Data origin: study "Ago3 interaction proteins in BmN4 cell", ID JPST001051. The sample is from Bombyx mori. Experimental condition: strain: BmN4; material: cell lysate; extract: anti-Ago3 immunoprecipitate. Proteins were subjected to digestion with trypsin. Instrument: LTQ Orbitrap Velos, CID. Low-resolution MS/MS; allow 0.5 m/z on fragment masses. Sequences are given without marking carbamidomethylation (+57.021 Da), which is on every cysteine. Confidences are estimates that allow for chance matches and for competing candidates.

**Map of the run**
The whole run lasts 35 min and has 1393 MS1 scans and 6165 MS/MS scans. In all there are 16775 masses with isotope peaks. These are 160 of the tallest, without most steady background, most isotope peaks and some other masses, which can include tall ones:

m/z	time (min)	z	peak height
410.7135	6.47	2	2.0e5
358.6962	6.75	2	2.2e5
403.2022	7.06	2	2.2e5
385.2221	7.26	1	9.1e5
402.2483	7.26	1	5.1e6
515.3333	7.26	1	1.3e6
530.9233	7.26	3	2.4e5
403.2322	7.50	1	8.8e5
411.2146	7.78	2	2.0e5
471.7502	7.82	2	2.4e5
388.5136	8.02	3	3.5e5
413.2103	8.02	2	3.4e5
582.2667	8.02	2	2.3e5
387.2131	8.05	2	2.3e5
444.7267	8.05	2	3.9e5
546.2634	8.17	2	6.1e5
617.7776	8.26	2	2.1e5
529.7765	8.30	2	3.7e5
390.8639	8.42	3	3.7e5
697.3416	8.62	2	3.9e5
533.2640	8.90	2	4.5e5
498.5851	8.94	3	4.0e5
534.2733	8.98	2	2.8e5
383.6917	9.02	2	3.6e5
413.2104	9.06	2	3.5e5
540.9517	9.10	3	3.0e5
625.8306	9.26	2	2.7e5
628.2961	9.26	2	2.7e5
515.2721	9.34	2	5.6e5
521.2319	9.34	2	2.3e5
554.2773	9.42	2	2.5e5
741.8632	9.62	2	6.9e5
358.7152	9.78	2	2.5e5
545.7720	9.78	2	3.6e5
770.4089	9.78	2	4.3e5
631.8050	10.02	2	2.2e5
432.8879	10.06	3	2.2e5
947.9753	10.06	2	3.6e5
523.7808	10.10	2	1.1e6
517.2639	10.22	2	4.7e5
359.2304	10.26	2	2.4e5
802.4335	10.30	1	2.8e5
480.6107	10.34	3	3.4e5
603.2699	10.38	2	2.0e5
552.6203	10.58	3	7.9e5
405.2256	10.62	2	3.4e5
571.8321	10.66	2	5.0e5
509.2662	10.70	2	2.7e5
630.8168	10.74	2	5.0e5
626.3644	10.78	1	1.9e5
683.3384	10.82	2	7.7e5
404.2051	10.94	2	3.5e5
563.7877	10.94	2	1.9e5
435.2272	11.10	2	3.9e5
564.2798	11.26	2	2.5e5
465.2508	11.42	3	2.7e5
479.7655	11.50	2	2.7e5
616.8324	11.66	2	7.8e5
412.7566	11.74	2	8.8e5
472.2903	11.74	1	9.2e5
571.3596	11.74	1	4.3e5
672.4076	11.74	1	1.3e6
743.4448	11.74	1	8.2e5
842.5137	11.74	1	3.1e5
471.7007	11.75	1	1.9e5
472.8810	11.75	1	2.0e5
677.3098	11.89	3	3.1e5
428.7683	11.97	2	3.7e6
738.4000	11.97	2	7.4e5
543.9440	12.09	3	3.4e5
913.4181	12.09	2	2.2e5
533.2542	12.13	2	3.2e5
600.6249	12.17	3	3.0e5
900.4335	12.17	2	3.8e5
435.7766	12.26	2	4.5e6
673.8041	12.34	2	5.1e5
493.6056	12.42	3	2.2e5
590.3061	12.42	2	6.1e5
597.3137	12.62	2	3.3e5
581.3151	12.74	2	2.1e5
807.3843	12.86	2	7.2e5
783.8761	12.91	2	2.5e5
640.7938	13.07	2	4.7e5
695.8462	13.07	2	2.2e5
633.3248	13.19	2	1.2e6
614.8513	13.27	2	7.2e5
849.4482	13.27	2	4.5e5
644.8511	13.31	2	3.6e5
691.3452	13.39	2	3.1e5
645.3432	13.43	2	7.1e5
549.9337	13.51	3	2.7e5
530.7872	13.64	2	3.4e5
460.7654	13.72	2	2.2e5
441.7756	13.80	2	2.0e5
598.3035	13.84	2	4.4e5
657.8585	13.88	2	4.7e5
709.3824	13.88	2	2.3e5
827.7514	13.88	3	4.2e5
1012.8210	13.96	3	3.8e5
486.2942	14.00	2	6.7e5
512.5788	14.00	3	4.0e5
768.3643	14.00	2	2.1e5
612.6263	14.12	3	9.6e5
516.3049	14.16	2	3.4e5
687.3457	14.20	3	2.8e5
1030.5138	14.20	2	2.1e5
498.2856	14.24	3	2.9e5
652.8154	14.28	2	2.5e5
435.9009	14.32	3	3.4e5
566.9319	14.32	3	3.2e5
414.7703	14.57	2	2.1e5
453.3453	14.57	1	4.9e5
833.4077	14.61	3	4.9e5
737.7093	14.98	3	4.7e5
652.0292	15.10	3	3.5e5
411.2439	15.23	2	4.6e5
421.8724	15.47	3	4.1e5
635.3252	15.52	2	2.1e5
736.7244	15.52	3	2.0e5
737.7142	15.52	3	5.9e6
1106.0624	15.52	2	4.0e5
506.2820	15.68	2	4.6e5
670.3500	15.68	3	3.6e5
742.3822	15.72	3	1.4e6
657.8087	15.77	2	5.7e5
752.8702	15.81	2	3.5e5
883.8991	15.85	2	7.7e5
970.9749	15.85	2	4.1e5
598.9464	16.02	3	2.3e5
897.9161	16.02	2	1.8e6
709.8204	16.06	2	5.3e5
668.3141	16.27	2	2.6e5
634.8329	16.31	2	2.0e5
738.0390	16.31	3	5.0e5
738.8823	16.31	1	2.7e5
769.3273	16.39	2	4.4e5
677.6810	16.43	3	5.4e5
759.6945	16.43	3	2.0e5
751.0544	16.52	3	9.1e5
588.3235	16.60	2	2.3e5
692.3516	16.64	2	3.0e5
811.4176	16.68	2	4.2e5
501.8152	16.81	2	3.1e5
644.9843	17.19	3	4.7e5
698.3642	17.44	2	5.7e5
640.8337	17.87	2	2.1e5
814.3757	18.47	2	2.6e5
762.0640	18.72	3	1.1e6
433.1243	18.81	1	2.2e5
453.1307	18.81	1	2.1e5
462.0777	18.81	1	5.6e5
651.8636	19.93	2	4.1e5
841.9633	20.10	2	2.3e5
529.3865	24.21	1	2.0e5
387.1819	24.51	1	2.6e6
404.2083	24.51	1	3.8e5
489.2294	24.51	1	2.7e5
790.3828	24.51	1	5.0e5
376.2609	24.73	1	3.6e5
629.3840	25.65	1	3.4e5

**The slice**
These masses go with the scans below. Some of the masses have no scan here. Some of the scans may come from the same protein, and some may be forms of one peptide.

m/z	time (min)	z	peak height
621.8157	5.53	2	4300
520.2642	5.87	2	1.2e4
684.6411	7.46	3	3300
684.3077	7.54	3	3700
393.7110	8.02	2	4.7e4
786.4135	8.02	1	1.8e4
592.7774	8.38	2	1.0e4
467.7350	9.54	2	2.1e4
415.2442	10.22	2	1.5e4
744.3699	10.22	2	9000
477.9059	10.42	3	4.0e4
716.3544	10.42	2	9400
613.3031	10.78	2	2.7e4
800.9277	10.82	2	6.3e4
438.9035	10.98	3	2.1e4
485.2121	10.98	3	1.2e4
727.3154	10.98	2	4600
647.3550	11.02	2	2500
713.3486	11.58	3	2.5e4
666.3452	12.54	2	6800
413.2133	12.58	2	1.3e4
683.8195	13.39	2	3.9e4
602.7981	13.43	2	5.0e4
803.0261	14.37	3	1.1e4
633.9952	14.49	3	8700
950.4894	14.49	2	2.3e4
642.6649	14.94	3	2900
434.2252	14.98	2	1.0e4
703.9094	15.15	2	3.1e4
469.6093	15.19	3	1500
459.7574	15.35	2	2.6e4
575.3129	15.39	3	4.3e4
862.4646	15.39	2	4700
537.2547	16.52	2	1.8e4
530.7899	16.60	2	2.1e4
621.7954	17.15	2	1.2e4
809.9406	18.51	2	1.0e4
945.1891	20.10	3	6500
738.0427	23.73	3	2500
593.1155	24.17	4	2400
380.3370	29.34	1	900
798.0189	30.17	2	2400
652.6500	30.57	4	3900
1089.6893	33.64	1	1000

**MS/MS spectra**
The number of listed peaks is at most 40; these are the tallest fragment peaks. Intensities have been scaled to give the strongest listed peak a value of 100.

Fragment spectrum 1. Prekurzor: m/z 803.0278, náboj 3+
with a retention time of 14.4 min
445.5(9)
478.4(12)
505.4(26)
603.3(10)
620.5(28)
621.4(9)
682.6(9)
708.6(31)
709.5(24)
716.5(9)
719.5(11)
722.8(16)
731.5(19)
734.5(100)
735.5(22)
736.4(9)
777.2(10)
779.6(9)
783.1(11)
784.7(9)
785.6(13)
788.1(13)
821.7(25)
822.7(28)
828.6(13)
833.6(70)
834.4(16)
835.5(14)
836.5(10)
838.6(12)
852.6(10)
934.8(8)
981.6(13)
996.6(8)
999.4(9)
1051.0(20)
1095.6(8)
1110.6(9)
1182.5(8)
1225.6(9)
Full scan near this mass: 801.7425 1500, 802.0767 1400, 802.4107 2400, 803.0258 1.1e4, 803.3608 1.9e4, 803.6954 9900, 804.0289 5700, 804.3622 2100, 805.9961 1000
Best candidate: HNILTEICSNDNYVNDTNDR - high, 99%
Protein: Eukaryotic translation initiation factor 4 gamma 3-like (A0A8R2M8Z1)
Peak annotations:
505.4 y4+
620.5 y5+
734.5 y6+
833.6 y7+
996.6 y8+
1110.6 y9+
1225.6 y10+
478.4 b4+
708.6 b6+
821.7 b7+
981.6 b8+
1182.5 b10+
788.1 b13++
716.5 y6-H2O+
828.6 b14-H2O++
621.4 y5+ isotope
735.5 y6+ isotope
834.4 y7+ isotope

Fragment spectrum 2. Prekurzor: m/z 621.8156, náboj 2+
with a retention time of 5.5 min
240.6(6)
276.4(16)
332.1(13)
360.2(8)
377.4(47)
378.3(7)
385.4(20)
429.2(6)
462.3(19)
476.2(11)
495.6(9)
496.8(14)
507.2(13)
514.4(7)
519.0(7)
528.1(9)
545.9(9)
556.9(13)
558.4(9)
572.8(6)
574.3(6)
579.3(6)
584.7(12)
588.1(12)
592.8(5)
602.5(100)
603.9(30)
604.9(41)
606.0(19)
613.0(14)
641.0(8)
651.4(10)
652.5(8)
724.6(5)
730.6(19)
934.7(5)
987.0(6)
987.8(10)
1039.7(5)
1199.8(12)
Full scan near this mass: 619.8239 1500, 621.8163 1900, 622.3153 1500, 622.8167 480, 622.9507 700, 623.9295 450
Best candidate: QQQQQPQTTR - high, 98%
Protein: Eukaryotic translation initiation factor 4 gamma 3-like (A0A8R2M8Z1)
Peak annotations:
276.4 y2+
377.4 y3+
602.5 y5+
730.6 y6+
385.4 b3+
360.2 y3-NH3+
613.0 p-H2O++
378.3 y3+ isotope

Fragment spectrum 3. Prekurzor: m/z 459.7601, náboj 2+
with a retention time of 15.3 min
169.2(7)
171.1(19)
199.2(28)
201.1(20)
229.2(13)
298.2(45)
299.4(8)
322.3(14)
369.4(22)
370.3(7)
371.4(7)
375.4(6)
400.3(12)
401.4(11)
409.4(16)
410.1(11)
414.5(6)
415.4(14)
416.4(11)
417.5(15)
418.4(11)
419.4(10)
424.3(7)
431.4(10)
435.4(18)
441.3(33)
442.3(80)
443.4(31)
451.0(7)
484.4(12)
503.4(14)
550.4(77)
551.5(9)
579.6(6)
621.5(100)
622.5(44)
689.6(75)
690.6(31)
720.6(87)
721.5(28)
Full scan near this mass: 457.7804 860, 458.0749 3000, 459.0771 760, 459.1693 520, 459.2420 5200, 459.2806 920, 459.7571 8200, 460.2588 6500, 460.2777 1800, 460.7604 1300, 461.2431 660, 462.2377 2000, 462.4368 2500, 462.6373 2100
Best candidate: TPVADIFR - fairly high, 90%
Protein: ubiquitinyl hydrolase 1 (A0A8R2R0C4)
Peak annotations:
322.3 y2+
435.4 y3+
550.4 y4+
621.5 y5+
720.6 y6+
409.4 y7++
199.2 b2+
298.2 b3+
369.4 b4+
484.4 b5+
417.5 y3-H2O+
579.6 b6-H2O+
451.0 p-H2O++
370.3 b4+ isotope
551.5 y4+ isotope
622.5 y5+ isotope
721.5 y6+ isotope

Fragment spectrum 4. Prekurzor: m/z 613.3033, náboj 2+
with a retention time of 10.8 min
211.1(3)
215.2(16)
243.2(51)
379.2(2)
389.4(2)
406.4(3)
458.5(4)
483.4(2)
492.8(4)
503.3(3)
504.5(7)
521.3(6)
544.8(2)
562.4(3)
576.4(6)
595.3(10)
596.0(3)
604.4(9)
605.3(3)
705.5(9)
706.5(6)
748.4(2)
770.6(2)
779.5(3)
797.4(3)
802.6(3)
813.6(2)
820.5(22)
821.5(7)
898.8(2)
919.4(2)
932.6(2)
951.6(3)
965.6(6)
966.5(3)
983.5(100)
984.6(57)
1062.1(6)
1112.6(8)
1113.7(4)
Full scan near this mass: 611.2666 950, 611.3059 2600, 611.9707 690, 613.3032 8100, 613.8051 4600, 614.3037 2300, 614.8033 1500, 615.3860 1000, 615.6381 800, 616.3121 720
Best candidate: IEYDTTNLEK - high, 99%
Protein: Eukaryotic translation initiation factor 4 gamma 3-like (A0A8R2M8Z1)
Peak annotations:
389.4 y3+
705.5 y6+
820.5 y7+
983.5 y8+
1112.6 y9+
243.2 b2+
521.3 b4+
965.6 y8-H2O+
932.6 b8-H2O+
215.2 a2+
821.5 y7+ isotope
984.6 y8+ isotope
1113.7 y9+ isotope

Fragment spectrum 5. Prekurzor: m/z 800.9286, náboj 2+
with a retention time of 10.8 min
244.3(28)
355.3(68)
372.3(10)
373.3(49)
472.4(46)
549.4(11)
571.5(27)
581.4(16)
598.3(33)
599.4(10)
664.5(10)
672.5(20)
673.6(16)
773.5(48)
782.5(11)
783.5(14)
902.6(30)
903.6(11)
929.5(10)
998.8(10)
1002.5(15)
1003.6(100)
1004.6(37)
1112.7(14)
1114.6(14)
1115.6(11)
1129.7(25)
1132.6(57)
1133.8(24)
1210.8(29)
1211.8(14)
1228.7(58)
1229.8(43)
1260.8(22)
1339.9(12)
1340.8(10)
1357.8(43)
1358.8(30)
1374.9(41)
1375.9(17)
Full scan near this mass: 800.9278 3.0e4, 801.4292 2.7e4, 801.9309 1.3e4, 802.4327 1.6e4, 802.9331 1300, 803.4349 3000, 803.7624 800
Best candidate: IINQETETTVVEPK - high, 99%
Protein: Eukaryotic translation initiation factor 4 gamma 3-like (A0A8R2M8Z1)
Peak annotations:
244.3 y2+
373.3 y3+
472.4 y4+
571.5 y5+
672.5 y6+
773.5 y7+
902.6 y8+
1003.6 y9+
1132.6 y10+
1260.8 y11+
1374.9 y12+
598.3 b5+
929.5 b8+
1129.7 b10+
1228.7 b11+
1357.8 b12+
355.3 y3-H2O+
1114.6 y10-H2O+
581.4 b5-NH3+
1112.7 b10-NH3+
1210.8 b11-H2O+
599.4 b5+ isotope
903.6 y8+ isotope
1004.6 y9+ isotope
1133.8 y10+ isotope
1211.8 b11-H2O+ isotope
1229.8 b11+ isotope
1358.8 b12+ isotope
1375.9 y12+ isotope

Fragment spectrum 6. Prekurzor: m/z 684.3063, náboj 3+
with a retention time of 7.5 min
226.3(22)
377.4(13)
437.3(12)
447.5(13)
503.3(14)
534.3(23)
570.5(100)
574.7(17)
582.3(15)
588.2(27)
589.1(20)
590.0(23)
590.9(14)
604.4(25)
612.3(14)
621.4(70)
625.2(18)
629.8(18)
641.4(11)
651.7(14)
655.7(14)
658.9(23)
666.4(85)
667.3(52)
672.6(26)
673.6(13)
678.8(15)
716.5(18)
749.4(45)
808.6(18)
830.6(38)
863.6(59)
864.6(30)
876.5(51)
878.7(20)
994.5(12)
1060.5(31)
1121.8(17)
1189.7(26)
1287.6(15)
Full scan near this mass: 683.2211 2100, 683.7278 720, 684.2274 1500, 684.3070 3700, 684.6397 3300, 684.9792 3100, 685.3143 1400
Best candidate: TTMAGHNYPSQNQSSANSR - fairly high, 90%
Protein: Eukaryotic translation initiation factor 4 gamma 3-like (A0A8R2M8Z1)
Peak annotations:
534.3 y5+
621.4 y6+
749.4 y7+
863.6 y8+
588.2 y11++
876.5 b8+
1060.5 b10+
651.7 b12++
604.4 y6-NH3+
864.6 y8+ isotope

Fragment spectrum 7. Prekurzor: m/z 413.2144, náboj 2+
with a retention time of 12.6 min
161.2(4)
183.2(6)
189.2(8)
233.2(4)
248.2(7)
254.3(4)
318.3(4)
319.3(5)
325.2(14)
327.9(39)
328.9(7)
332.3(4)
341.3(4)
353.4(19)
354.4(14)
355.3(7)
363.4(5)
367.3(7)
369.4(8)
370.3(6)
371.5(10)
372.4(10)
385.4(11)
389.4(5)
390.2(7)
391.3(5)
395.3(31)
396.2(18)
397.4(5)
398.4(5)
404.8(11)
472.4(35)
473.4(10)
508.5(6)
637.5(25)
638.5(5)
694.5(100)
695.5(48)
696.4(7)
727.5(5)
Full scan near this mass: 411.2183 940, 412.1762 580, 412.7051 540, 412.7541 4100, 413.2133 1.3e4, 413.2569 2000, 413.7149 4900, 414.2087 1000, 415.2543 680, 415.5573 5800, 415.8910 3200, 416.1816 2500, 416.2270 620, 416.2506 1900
Best candidate: MGEFLTK - fairly high, 85% / none of these - very low, 15%
Protein: ubiquitinyl hydrolase 1 (A0A8R2R0C4)
Peak annotations:
248.2 y2+
508.5 y4+
637.5 y5+
319.3 y5++
694.5 y6+
189.2 b2+
318.3 b3+
161.2 a2+
638.5 y5+ isotope
695.5 y6+ isotope

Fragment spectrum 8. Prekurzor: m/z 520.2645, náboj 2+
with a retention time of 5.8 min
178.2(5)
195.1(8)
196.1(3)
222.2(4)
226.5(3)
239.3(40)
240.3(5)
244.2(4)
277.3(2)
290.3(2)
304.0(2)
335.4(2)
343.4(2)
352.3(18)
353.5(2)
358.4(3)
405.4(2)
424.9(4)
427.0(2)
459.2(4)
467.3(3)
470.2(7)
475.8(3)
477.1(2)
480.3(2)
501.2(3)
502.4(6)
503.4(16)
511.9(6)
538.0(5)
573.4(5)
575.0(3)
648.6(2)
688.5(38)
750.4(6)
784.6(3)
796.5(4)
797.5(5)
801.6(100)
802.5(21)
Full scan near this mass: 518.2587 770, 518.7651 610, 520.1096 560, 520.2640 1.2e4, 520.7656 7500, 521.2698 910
Best candidate: THIDNTNPK - high, 99%
Protein: Eukaryotic translation initiation factor 4 gamma 3-like (A0A8R2M8Z1)
Peak annotations:
244.2 y2+
358.4 y3+
573.4 y5+
688.5 y6+
801.6 y7+
239.3 b2+
352.3 b3+
467.3 b4+
796.5 b7+
784.6 y7-NH3+
802.5 y7+ isotope

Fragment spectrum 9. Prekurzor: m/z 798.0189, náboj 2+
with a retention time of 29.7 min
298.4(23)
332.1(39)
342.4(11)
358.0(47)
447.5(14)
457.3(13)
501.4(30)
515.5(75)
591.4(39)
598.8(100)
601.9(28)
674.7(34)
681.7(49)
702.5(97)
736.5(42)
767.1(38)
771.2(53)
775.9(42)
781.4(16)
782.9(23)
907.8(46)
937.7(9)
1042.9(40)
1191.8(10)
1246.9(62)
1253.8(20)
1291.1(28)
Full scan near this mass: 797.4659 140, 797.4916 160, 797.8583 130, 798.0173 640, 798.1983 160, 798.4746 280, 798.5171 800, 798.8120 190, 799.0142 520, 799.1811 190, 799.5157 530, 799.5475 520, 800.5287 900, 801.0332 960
Best candidate: not identified

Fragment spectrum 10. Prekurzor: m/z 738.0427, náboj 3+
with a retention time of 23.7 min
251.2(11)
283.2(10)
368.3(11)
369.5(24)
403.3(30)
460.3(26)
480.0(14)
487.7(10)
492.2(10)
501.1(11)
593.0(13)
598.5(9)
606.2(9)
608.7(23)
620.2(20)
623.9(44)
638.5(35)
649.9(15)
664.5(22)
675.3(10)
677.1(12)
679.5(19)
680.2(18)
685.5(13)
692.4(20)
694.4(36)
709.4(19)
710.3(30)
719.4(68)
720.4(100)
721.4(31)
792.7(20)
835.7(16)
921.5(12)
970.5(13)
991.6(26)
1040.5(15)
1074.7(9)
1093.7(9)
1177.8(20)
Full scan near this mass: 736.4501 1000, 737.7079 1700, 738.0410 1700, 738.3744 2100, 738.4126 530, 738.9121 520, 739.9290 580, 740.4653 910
Best candidate: none found

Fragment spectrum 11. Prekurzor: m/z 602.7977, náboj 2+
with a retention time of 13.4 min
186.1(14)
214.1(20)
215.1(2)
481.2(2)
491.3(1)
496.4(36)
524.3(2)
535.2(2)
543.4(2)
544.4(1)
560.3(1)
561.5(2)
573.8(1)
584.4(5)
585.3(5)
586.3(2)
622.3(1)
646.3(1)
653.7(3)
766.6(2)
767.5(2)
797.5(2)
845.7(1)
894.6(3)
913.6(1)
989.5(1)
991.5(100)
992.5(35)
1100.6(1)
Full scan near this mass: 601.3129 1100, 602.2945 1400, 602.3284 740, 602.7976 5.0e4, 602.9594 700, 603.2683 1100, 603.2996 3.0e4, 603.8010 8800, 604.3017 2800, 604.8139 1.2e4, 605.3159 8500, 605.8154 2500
Best candidate: NVPQIEDFDK - high, 99%
Protein: Eukaryotic translation initiation factor 4 gamma 3-like (A0A8R2M8Z1)
Peak annotations:
524.3 y4+
766.6 y6+
894.6 y7+
991.5 y8+
496.4 y8++
214.1 b2+
186.1 a2+
992.5 y8+ isotope

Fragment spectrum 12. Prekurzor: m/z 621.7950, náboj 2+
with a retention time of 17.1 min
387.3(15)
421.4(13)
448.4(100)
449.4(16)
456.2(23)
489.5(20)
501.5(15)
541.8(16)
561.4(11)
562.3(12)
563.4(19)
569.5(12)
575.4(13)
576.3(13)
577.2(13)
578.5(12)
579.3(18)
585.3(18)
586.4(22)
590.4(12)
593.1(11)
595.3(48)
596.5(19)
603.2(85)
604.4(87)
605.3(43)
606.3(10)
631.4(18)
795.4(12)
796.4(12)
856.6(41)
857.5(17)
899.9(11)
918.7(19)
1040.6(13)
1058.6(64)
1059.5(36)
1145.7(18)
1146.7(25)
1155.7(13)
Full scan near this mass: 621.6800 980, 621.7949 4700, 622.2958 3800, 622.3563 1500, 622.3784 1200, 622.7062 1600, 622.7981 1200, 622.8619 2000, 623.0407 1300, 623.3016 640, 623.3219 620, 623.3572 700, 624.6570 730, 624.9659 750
Best candidate: PSSDNFFPFGK - high, 99%
Protein: Eukaryotic translation initiation factor 4 gamma 3-like (A0A8R2M8Z1)
Peak annotations:
448.4 y4+
595.3 y5+
856.6 y7+
1058.6 y9+
1145.7 y10+
387.3 b4+
501.5 b5+
795.4 b7+
578.5 y5-NH3+
1040.6 y9-H2O+
631.4 b6-NH3+
449.4 y4+ isotope
857.5 y7+ isotope
1059.5 y9+ isotope

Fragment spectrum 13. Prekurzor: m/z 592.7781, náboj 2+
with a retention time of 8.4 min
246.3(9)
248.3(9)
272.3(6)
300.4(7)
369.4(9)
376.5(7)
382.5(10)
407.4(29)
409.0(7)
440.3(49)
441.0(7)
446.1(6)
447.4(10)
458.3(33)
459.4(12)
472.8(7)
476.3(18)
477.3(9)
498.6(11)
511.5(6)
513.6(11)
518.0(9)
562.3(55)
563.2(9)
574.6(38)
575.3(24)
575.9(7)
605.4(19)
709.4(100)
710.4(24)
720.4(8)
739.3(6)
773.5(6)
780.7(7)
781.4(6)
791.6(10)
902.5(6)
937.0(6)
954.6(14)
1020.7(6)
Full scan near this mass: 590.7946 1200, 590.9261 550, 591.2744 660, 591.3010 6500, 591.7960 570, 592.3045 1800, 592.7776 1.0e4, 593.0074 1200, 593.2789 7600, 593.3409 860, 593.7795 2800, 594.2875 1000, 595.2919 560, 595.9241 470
Best candidate: ETSSAFDAQTK - high, 99%
Protein: Eukaryotic translation initiation factor 4 gamma 3-like (A0A8R2M8Z1)
Peak annotations:
248.3 y2+
447.4 y4+
562.3 y5+
709.4 y6+
954.6 y9+
476.3 b5+
458.3 b5-H2O+
605.4 b6-H2O+
720.4 b7-H2O+
459.4 b5-H2O+ isotope
563.2 y5+ isotope
710.4 y6+ isotope

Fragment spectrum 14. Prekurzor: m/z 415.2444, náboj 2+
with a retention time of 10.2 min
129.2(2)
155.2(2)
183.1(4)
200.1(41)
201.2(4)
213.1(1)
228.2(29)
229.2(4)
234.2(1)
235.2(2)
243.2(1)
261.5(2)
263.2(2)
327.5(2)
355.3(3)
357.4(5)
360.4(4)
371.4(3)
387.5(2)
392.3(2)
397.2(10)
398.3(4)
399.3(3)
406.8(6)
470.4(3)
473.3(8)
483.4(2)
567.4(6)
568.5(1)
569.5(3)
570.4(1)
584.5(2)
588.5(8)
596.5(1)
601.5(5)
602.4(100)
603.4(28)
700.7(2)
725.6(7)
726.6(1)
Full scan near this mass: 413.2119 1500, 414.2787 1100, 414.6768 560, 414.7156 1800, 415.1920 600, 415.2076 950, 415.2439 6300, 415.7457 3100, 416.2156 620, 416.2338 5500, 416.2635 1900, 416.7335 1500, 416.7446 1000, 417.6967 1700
Best candidate: NIEIVNK - fairly high, 95%
Protein: Eukaryotic translation initiation factor 4 gamma 3-like (A0A8R2M8Z1)
Peak annotations:
261.5 y2+
360.4 y3+
473.3 y4+
602.4 y5+
228.2 b2+
357.4 b3+
470.4 b4+
569.5 b5+
200.1 a2+
570.4 b5+ isotope
603.4 y5+ isotope

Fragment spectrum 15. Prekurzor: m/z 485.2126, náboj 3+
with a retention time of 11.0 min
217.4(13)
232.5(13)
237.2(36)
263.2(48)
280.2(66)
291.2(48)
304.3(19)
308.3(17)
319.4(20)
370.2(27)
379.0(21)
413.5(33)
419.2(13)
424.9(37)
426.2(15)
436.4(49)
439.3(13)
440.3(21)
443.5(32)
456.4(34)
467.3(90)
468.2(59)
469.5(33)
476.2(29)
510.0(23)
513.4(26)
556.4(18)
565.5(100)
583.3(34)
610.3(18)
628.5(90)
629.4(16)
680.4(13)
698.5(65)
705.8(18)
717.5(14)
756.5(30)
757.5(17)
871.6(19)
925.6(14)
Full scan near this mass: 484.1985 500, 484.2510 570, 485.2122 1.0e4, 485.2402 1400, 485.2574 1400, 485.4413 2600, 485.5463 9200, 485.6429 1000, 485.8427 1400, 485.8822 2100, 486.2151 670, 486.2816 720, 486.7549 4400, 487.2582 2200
Best candidate: CFQFDQDGHTAK - high, 99%
Protein: ubiquitinyl hydrolase 1 (A0A8R2R0C4)
Peak annotations:
319.4 y3+
456.4 y4+
513.4 y5+
628.5 y6+
756.5 y7+
379.0 y7++
871.6 y8+
510.0 y9++
308.3 b2+
583.3 b4+
698.5 b5+
419.2 b3-NH3+
680.4 b5-H2O+
280.2 a2+
436.4 y8++ or b3+
629.4 y6+ isotope
757.5 y7+ isotope

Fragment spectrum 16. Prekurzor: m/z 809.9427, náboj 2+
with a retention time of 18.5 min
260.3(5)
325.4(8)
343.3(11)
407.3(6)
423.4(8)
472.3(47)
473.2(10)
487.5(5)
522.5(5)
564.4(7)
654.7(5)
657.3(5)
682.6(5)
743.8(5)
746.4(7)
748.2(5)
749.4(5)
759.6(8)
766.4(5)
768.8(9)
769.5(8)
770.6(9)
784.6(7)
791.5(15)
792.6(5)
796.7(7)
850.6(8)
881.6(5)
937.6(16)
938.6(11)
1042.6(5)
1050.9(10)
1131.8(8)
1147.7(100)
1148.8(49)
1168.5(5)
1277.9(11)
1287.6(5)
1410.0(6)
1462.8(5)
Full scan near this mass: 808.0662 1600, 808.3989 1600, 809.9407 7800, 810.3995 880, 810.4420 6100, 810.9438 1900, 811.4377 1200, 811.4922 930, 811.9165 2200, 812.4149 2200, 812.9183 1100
Best candidate: ITQEPLSSFENIIK - high, 99%
Protein: Eukaryotic translation initiation factor 4 gamma 3-like (A0A8R2M8Z1)
Peak annotations:
260.3 y2+
487.5 y4+
850.6 y7+
937.6 y8+
1147.7 y10+
343.3 b3+
472.3 b4+
682.6 b6+
769.5 b7+
746.4 y6-NH3+
325.4 b3-H2O+
473.2 b4+ isotope
938.6 y8+ isotope
1148.8 y10+ isotope

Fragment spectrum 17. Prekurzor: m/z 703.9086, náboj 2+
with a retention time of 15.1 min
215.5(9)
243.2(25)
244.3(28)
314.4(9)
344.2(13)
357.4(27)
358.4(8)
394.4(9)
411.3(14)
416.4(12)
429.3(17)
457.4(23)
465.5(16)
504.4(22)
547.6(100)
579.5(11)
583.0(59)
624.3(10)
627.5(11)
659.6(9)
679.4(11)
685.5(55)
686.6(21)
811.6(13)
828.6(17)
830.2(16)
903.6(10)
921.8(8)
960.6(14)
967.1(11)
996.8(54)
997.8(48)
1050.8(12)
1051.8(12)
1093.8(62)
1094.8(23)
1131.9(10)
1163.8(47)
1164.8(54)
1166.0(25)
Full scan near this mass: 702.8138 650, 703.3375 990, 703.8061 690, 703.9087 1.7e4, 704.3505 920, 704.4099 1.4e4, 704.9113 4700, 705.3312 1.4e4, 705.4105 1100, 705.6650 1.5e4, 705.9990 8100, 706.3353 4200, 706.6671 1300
Best candidate: IEAPPAQPVFIPK - high, 99%
Protein: Eukaryotic translation initiation factor 4 gamma 3-like (A0A8R2M8Z1)
Peak annotations:
244.3 y2+
357.4 y3+
504.4 y4+
828.6 y7+
996.8 y9+
1093.8 y10+
547.6 y10++
1164.8 y11+
583.0 y11++
243.2 b2+
314.4 b3+
411.3 b4+
579.5 b6+
903.6 b9+
1050.8 b10+
1163.8 b11+
811.6 y7-NH3+
358.4 y3+ isotope
1094.8 y10+ isotope
1166.0 y11+ isotope

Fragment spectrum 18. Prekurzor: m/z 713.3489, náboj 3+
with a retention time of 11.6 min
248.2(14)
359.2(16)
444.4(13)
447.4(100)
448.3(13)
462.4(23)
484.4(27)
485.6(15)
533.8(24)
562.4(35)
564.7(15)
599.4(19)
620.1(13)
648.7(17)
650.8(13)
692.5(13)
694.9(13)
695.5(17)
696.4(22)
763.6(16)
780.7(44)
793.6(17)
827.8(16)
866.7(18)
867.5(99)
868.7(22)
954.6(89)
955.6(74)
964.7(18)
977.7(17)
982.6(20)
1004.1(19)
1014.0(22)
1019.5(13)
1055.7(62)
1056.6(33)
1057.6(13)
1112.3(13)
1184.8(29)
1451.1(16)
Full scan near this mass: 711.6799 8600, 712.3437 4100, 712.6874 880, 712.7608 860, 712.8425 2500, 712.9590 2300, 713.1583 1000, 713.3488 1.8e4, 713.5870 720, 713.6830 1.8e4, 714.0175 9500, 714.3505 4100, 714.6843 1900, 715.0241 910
Relative to scan 13, the neutral mass is about 953.48 Da heavier. The peaks in common include scan 13's y2+, y4+ and y5+.
Best candidate: IPGSELDNKETSSAFDAQTK - high, 99%
Protein: Eukaryotic translation initiation factor 4 gamma 3-like (A0A8R2M8Z1)
Peak annotations:
248.2 y2+
447.4 y4+
562.4 y5+
867.5 y8+
1055.7 y10+
964.7 y18++
484.4 b5+
692.5 y6-NH3+
1004.1 y19-H2O++
780.7 y7+ or b15-NH3++
954.6 y9+ or b9+
1184.8 y11+ or b11+
448.3 y4+ isotope
868.7 y8+ isotope
1056.6 y10+ isotope

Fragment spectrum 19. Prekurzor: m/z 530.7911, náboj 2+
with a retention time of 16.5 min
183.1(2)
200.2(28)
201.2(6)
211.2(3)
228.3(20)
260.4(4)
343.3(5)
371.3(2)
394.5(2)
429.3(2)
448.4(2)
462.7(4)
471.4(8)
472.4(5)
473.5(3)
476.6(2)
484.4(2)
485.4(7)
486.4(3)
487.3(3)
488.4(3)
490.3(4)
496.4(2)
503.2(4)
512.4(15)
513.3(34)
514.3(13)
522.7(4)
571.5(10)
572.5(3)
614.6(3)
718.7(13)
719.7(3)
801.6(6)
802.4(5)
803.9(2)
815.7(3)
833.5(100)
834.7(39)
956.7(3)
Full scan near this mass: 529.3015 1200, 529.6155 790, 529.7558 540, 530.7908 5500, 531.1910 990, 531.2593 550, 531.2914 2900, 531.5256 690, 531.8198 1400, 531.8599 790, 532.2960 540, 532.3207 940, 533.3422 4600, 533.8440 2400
Best candidate: NIDFPVDLK - high, 98%
Protein: ubiquitinyl hydrolase 1 (A0A8R2R0C4)
Peak annotations:
260.4 y2+
571.5 y5+
718.7 y6+
833.5 y7+
228.3 b2+
343.3 b3+
490.3 b4+
801.6 b7+
815.7 y7-H2O+
211.2 b2-NH3+
200.2 a2+
572.5 y5+ isotope
719.7 y6+ isotope
834.7 y7+ isotope

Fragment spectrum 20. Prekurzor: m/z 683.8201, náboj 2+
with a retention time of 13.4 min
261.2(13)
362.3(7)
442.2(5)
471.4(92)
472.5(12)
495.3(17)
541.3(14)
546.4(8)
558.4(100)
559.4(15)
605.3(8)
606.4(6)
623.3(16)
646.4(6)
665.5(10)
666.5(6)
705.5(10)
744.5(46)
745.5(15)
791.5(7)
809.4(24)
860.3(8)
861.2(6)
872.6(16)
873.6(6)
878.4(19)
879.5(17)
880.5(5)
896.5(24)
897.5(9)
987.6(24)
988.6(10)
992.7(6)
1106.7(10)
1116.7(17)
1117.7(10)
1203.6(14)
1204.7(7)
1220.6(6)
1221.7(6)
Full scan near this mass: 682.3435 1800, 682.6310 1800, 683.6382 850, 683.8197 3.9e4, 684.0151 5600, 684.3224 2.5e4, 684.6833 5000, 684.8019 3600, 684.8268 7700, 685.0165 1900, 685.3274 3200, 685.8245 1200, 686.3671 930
Best candidate: YSEDQWSPLNK - high, 99%
Protein: Eukaryotic translation initiation factor 4 gamma 3-like (A0A8R2M8Z1)
Peak annotations:
261.2 y2+
471.4 y4+
558.4 y5+
744.5 y6+
872.6 y7+
987.6 y8+
1116.7 y9+
495.3 b4+
623.3 b5+
809.4 b6+
896.5 b7+
1106.7 b9+
1220.6 b10+
541.3 y5-NH3+
362.3 b3-H2O+
605.3 b5-H2O+
791.5 b6-H2O+
878.4 b7-H2O+
1203.6 y10+ or b10-NH3+
472.5 y4+ isotope
559.4 y5+ isotope
745.5 y6+ isotope
873.6 y7+ isotope
897.5 b7+ isotope
988.6 y8+ isotope
1117.7 y9+ isotope

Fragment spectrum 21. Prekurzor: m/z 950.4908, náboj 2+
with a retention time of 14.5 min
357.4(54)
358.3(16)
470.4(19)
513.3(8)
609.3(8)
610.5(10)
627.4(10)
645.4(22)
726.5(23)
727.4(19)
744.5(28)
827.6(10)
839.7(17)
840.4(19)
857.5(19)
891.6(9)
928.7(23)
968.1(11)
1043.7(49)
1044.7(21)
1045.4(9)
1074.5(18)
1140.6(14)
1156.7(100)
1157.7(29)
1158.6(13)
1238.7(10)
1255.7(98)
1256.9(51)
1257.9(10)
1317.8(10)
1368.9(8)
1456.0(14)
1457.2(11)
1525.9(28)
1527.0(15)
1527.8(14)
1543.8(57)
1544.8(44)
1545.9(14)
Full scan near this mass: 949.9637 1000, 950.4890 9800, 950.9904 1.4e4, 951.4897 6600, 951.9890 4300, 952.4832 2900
Best candidate: NSDQSIVLDTNENIPLK - high, 99%
Protein: Eukaryotic translation initiation factor 4 gamma 3-like (A0A8R2M8Z1)
Peak annotations:
357.4 y3+
470.4 y4+
827.6 y7+
928.7 y8+
1043.7 y9+
1156.7 y10+
1255.7 y11+
1368.9 y12+
1456.0 y13+
645.4 b6+
744.5 b7+
857.5 b8+
1543.8 b14+
513.3 y9-H2O++
1238.7 y11-NH3+
627.4 b6-H2O+
726.5 b7-H2O+
1525.9 b14-H2O+
358.3 y3+ isotope
1044.7 y9+ isotope
1157.7 y10+ isotope
1256.9 y11+ isotope
1457.2 y13+ isotope
1527.0 b14-H2O+ isotope
1544.8 b14+ isotope

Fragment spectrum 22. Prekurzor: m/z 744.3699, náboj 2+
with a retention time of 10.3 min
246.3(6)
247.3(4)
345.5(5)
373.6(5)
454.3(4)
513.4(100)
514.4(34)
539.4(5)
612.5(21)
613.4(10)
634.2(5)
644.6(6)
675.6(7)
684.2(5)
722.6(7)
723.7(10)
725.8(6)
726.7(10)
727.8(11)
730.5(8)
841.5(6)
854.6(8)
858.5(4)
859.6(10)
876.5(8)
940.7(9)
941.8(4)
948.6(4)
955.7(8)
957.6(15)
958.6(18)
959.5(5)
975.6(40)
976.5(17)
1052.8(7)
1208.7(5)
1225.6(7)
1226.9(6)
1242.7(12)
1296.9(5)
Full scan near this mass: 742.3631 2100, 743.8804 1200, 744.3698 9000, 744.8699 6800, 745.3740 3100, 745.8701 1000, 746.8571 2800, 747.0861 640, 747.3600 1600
Best candidate: MDATNTNQVPAVAR - high, 99%
Protein: ubiquitinyl hydrolase 1 (A0A8R2R0C4)
Peak annotations:
246.3 y2+
345.5 y3+
513.4 y5+
612.5 y6+
854.6 y8+
955.7 y9+
634.2 b6+
876.5 b8+
975.6 b9+
1242.7 b12+
722.6 y7-H2O+
1052.8 y10-NH3+
730.5 b7-H2O+
858.5 b8-H2O+
859.6 b8-NH3+
957.6 b9-H2O+
958.6 b9-NH3+
1225.6 b12-NH3+
514.4 y5+ isotope
613.4 y6+ isotope
959.5 b9-NH3+ isotope
976.5 b9+ isotope

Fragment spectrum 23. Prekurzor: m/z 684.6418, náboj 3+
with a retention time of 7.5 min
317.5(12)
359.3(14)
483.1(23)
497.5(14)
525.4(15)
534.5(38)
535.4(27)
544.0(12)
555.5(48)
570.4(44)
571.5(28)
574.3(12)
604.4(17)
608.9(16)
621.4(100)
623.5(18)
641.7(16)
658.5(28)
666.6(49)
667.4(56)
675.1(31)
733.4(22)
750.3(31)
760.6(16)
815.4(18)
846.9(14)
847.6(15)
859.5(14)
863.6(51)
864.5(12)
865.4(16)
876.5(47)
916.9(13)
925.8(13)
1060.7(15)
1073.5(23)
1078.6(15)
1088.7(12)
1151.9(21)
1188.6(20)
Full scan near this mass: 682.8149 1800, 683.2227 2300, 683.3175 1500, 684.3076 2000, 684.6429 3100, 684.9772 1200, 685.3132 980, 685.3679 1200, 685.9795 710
Best candidate: TTMAGHNYPSQNQSSANSR with an M+1 precursor - fairly high, 85% / none of these - very low, 15%
Protein: Eukaryotic translation initiation factor 4 gamma 3-like (A0A8R2M8Z1)
Peak annotations:
534.5 y5+
621.4 y6+
863.6 y8+
1078.6 y10+
876.5 b8+
1188.6 b11+
359.3 y3-NH3+
604.4 y6-NH3+
859.5 y16++ or b8-NH3+
1060.7 b10+ or y10-H2O+
864.5 y8+ isotope

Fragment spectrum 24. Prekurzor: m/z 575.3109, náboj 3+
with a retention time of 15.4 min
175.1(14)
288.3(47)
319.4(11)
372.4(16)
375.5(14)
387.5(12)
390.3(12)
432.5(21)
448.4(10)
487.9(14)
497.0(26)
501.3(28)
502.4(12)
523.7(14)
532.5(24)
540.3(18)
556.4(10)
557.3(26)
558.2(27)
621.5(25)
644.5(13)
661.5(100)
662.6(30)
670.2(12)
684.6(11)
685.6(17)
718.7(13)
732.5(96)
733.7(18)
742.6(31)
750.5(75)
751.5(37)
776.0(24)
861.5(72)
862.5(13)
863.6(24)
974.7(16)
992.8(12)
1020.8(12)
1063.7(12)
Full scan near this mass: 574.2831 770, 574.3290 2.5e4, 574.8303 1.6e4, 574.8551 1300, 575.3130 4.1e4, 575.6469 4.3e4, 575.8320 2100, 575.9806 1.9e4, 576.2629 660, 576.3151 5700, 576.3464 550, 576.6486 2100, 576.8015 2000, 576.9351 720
Best candidate: NKPEAPLLEACNVIR - high, 99%
Protein: Eukaryotic translation initiation factor 4 gamma 3-like (A0A8R2M8Z1)
Peak annotations:
175.1 y1+
288.3 y2+
387.5 y3+
501.3 y4+
661.5 y5+
732.5 y6+
861.5 y7+
540.3 b5+
319.4 b6++
750.5 b7+
863.6 b8+
432.5 b8++
497.0 b9++
1063.7 b10+
532.5 b10++
487.9 y8++ or b9-H2O++
974.7 y8+ or b9-H2O+
502.4 y4+ isotope
662.6 y5+ isotope
733.7 y6+ isotope
751.5 b7+ isotope
862.5 y7+ isotope

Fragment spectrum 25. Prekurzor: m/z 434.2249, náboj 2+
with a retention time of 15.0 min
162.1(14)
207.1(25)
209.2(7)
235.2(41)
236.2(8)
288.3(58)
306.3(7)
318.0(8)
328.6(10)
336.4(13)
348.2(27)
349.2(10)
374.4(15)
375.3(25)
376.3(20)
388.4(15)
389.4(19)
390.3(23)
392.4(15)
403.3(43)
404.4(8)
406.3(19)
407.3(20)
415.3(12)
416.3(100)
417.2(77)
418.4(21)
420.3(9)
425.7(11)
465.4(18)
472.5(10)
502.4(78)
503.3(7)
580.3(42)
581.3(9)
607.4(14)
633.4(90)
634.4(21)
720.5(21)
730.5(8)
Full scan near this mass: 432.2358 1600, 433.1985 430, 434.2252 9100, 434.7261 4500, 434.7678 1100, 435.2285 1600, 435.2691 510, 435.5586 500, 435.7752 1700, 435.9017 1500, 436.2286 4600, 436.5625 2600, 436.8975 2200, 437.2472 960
Best candidate: FSMVDIR - high, 99%
Protein: Small ribosomal subunit protein uS9 (RpS16, Q5UAM6)
Peak annotations:
288.3 y2+
403.3 y3+
502.4 y4+
633.4 y5+
720.5 y6+
235.2 b2+
465.4 b4+
580.3 b5+
348.2 b3-H2O+
207.1 a2+
404.4 y3+ isotope
503.3 y4+ isotope
581.3 b5+ isotope
634.4 y5+ isotope

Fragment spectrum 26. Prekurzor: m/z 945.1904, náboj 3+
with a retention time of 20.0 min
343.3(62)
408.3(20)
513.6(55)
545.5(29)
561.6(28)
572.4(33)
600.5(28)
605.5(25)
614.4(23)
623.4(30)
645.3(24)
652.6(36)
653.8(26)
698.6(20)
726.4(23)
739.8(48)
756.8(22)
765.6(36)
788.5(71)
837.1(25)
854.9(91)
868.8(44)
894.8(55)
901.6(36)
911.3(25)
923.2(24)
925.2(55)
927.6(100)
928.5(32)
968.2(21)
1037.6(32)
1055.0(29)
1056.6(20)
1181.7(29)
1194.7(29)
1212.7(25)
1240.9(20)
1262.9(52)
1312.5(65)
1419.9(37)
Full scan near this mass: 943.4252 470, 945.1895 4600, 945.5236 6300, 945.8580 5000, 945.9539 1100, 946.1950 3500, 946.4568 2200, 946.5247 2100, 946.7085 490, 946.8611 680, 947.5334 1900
Best candidate: ILGPDVAVETSETPIVSAISDSPVIVPK - fairly high, 90%
Protein: Eukaryotic translation initiation factor 4 gamma 3-like (A0A8R2M8Z1)
Peak annotations:
343.3 y3+
652.6 y6+
739.8 y7+
854.9 y8+
1055.0 y10+
1212.7 y12+
765.6 b8+
894.8 b9+
911.3 y18-H2O++
1194.7 y12-H2O+ or b12-NH3+

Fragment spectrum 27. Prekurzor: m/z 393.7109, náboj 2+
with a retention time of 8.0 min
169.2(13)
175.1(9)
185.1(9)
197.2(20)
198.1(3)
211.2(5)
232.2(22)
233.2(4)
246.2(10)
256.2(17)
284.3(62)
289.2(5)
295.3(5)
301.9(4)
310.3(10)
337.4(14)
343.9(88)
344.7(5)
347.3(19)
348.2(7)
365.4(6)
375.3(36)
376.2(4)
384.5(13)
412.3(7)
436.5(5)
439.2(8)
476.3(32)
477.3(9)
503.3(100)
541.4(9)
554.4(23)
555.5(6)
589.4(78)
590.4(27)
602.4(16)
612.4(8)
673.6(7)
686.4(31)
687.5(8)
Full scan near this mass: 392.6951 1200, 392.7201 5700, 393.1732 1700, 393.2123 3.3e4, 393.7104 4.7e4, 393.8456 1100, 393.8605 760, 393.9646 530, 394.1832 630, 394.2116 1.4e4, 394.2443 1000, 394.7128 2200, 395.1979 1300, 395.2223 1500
Best candidate: [+42.0106]-AAVQEAR - high, 99%
Protein: Small ribosomal subunit protein uS9 (RpS16, Q5UAM6)
Peak annotations:
175.1 y1+
246.2 y2+
375.3 y3+
503.3 y4+
602.4 y5+
301.9 y5++
337.4 y6++
185.1 b2+
284.3 b3+
412.3 b4+
541.4 b5+
612.4 b6+
256.2 a3+
376.2 y3+ isotope

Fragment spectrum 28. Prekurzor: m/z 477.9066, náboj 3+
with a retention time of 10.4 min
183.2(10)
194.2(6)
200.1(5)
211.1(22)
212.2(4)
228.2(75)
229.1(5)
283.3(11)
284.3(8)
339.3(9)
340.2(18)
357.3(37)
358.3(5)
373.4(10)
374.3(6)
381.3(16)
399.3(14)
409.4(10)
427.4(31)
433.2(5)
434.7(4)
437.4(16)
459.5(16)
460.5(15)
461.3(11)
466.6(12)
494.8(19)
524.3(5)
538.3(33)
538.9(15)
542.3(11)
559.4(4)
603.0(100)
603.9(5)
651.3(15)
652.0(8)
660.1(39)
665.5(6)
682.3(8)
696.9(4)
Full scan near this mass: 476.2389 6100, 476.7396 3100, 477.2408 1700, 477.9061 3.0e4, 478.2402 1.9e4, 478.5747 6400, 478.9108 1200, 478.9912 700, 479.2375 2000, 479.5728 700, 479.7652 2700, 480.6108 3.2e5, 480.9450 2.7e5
Best candidate: LNESDSAWRPTR - high, 99%
Protein: Eukaryotic translation initiation factor 4 gamma 3-like (A0A8R2M8Z1)
Peak annotations:
373.4 y3+
437.4 y7++
494.8 y8++
538.3 y9++
603.0 y10++
660.1 y11++
228.2 b2+
357.3 b3+
559.4 b5+
211.1 b2-NH3+
339.3 b3-H2O+
340.2 b3-NH3+
427.4 b4-NH3+
542.3 b5-NH3+
200.1 a2+

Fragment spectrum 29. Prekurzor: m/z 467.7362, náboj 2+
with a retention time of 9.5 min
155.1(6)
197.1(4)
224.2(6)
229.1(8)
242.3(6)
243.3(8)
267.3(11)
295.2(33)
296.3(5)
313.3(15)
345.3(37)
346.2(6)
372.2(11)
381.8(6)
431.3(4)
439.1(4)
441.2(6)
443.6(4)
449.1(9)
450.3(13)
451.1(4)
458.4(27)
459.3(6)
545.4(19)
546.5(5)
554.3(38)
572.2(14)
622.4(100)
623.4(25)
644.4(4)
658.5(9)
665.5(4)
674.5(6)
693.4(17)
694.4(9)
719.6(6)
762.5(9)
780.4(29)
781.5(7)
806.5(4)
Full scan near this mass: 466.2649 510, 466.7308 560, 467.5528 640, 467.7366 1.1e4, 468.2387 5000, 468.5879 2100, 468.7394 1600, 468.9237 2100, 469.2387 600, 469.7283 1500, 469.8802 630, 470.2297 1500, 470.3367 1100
Best candidate: GPSAPFSSGK - high, 99%
Protein: ubiquitinyl hydrolase 1 (A0A8R2R0C4)
Peak annotations:
622.4 y6+
693.4 y7+
780.4 y8+
155.1 b2+
242.3 b3+
313.3 b4+
644.4 b7+
381.8 y8-H2O++
224.2 b3-H2O+
295.2 b4-H2O+
623.4 y6+ isotope
694.4 y7+ isotope
781.5 y8+ isotope

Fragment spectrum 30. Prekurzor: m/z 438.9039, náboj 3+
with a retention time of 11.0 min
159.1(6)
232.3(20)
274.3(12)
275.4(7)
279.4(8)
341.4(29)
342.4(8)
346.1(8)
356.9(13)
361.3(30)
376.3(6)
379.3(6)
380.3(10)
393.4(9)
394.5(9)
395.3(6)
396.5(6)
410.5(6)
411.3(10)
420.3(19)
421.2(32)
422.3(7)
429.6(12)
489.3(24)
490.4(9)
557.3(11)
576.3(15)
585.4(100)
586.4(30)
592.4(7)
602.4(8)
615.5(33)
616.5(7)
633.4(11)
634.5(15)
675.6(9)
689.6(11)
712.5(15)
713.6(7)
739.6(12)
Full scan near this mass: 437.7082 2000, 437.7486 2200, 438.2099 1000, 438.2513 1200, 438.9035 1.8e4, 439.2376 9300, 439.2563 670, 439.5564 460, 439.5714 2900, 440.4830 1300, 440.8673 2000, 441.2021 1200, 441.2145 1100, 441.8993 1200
Best candidate: ALRPFPGSQEGR - high, 99%
Protein: ubiquitinyl hydrolase 1 (A0A8R2R0C4)
Peak annotations:
232.3 y2+
361.3 y3+
489.3 y4+
576.3 y5+
633.4 y6+
341.4 b3+
585.4 b5+
739.6 b7+
712.5 y7-H2O+
356.9 y7-H2O++
420.3 b4-H2O+
490.4 y4+ isotope
586.4 b5+ isotope
713.6 y7-H2O+ isotope

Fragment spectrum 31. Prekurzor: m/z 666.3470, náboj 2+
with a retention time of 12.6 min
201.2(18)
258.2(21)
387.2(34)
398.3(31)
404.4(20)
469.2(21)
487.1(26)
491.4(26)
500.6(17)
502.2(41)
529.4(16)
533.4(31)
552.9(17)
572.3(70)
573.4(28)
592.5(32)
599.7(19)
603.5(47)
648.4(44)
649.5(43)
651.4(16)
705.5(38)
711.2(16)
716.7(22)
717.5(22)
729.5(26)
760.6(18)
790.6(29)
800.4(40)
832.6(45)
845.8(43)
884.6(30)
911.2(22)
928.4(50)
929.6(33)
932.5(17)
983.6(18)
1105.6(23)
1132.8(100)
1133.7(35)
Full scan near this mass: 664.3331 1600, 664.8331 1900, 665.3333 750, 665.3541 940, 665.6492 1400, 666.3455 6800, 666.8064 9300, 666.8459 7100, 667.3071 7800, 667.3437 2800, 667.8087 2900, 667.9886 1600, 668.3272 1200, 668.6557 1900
Best candidate: AETGGAELTEVVR - fairly high, 90%
Protein: Zinc finger protein on ecdysone puffs (A0A8R2APL5)
Peak annotations:
502.2 y4+
603.5 y5+
716.7 y6+
845.8 y7+
201.2 b2+
729.5 b8+
398.3 b5-H2O+
469.2 b6-H2O+

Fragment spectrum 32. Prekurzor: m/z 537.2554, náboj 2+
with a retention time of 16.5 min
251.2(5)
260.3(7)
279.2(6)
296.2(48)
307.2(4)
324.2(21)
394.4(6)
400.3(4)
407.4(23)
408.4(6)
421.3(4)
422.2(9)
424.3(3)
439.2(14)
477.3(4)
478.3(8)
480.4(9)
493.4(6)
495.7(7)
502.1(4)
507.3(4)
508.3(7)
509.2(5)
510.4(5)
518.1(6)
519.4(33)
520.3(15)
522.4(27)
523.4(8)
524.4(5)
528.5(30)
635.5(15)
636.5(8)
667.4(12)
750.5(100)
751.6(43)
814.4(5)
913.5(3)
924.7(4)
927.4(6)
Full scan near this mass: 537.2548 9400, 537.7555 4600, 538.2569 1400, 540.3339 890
Best candidate: CYDIDFLK - high, 99%
Protein: Eukaryotic translation initiation factor 4 gamma 3-like (A0A8R2M8Z1)
Peak annotations:
260.3 y2+
407.4 y3+
522.4 y4+
635.5 y5+
750.5 y6+
913.5 y7+
324.2 b2+
439.2 b3+
667.4 b5+
814.4 b6+
927.4 b7+
307.2 b2-NH3+
421.3 b3-H2O+
296.2 a2+
528.5 p-H2O++
408.4 y3+ isotope
523.4 y4+ isotope
636.5 y5+ isotope
751.6 y6+ isotope

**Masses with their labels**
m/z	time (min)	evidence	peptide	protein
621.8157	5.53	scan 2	QQQQQPQTTR	Eukaryotic translation initiation factor 4 gamma 3-like (A0A8R2M8Z1)
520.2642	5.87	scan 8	THIDNTNPK	Eukaryotic translation initiation factor 4 gamma 3-like (A0A8R2M8Z1)
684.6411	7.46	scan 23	TTMAGHNYPSQNQSSANSR with an M+1 precursor	Eukaryotic translation initiation factor 4 gamma 3-like (A0A8R2M8Z1)
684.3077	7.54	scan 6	TTMAGHNYPSQNQSSANSR	Eukaryotic translation initiation factor 4 gamma 3-like (A0A8R2M8Z1)
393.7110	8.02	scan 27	[+42.0106]-AAVQEAR	RpS16
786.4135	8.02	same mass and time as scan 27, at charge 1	[+42.0106]-AAVQEAR	RpS16
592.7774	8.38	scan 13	ETSSAFDAQTK	Eukaryotic translation initiation factor 4 gamma 3-like (A0A8R2M8Z1)
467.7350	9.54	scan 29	GPSAPFSSGK	ubiquitinyl hydrolase 1 (A0A8R2R0C4)
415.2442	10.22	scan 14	NIEIVNK	Eukaryotic translation initiation factor 4 gamma 3-like (A0A8R2M8Z1)
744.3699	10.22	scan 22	MDATNTNQVPAVAR	ubiquitinyl hydrolase 1 (A0A8R2R0C4)
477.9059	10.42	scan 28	LNESDSAWRPTR	Eukaryotic translation initiation factor 4 gamma 3-like (A0A8R2M8Z1)
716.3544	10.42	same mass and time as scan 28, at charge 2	LNESDSAWRPTR	Eukaryotic translation initiation factor 4 gamma 3-like (A0A8R2M8Z1)
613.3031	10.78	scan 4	IEYDTTNLEK	Eukaryotic translation initiation factor 4 gamma 3-like (A0A8R2M8Z1)
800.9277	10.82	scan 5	IINQETETTVVEPK	Eukaryotic translation initiation factor 4 gamma 3-like (A0A8R2M8Z1)
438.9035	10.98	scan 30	ALRPFPGSQEGR	ubiquitinyl hydrolase 1 (A0A8R2R0C4)
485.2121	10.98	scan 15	CFQFDQDGHTAK	ubiquitinyl hydrolase 1 (A0A8R2R0C4)
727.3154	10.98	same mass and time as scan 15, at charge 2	CFQFDQDGHTAK	ubiquitinyl hydrolase 1 (A0A8R2R0C4)
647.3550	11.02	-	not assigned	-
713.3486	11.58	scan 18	IPGSELDNKETSSAFDAQTK	Eukaryotic translation initiation factor 4 gamma 3-like (A0A8R2M8Z1)
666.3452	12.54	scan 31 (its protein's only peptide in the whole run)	AETGGAELTEVVR	Zinc finger protein on ecdysone puffs (A0A8R2APL5) (rests on one peptide)
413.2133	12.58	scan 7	MGEFLTK	ubiquitinyl hydrolase 1 (A0A8R2R0C4)
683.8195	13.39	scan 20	YSEDQWSPLNK	Eukaryotic translation initiation factor 4 gamma 3-like (A0A8R2M8Z1)
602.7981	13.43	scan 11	NVPQIEDFDK	Eukaryotic translation initiation factor 4 gamma 3-like (A0A8R2M8Z1)
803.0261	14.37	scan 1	HNILTEICSNDNYVNDTNDR	Eukaryotic translation initiation factor 4 gamma 3-like (A0A8R2M8Z1)
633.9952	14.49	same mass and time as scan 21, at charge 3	NSDQSIVLDTNENIPLK	Eukaryotic translation initiation factor 4 gamma 3-like (A0A8R2M8Z1)
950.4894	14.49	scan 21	NSDQSIVLDTNENIPLK	Eukaryotic translation initiation factor 4 gamma 3-like (A0A8R2M8Z1)
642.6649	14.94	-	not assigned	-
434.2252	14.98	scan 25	FSMVDIR	RpS16
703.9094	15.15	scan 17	IEAPPAQPVFIPK	Eukaryotic translation initiation factor 4 gamma 3-like (A0A8R2M8Z1)
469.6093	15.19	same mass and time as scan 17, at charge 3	IEAPPAQPVFIPK	Eukaryotic translation initiation factor 4 gamma 3-like (A0A8R2M8Z1)
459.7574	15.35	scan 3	TPVADIFR	ubiquitinyl hydrolase 1 (A0A8R2R0C4)
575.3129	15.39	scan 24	NKPEAPLLEACNVIR	Eukaryotic translation initiation factor 4 gamma 3-like (A0A8R2M8Z1)
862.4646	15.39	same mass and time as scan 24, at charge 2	NKPEAPLLEACNVIR	Eukaryotic translation initiation factor 4 gamma 3-like (A0A8R2M8Z1)
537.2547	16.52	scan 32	CYDIDFLK	Eukaryotic translation initiation factor 4 gamma 3-like (A0A8R2M8Z1)
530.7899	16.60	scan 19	NIDFPVDLK	ubiquitinyl hydrolase 1 (A0A8R2R0C4)
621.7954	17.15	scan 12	PSSDNFFPFGK	Eukaryotic translation initiation factor 4 gamma 3-like (A0A8R2M8Z1)
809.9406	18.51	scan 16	ITQEPLSSFENIIK	Eukaryotic translation initiation factor 4 gamma 3-like (A0A8R2M8Z1)
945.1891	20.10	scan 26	ILGPDVAVETSETPIVSAISDSPVIVPK	Eukaryotic translation initiation factor 4 gamma 3-like (A0A8R2M8Z1)
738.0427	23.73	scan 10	not assigned	-
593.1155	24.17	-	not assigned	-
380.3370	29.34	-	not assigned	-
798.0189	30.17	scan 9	not assigned	-
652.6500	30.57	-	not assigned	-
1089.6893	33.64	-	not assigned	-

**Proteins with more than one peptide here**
- Scans 1, 2, 4, 5, 6, 8, 11, 12, 13, 14, 16, 17, 18, 20, 21, 23, 24, 26, 28 and 32: 19 peptides of Eukaryotic translation initiation factor 4 gamma 3-like (A0A8R2M8Z1). These scans cover residues 185-203, 214-223, 392-411, 487-514, 525-541, 547-556, 653-662, 705-725, 735-777, 887-899, 902-912, 917-924, 934-948, 964-974 and 1029-1040 of its 1869 residues.
- Scans 3, 7, 15, 19, 22, 29 and 30: 7 peptides of ubiquitinyl hydrolase 1 (A0A8R2R0C4). These scans cover residues 392-405, 430-439, 721-727, 839-850, 927-934, 1007-1018 and 1022-1030 of its 1123 residues.
- Scans 25 and 27: 2 peptides of Small ribosomal subunit protein uS9 (RpS16, Q5UAM6). These scans cover residues 2-8 and 68-74 of its 151 residues.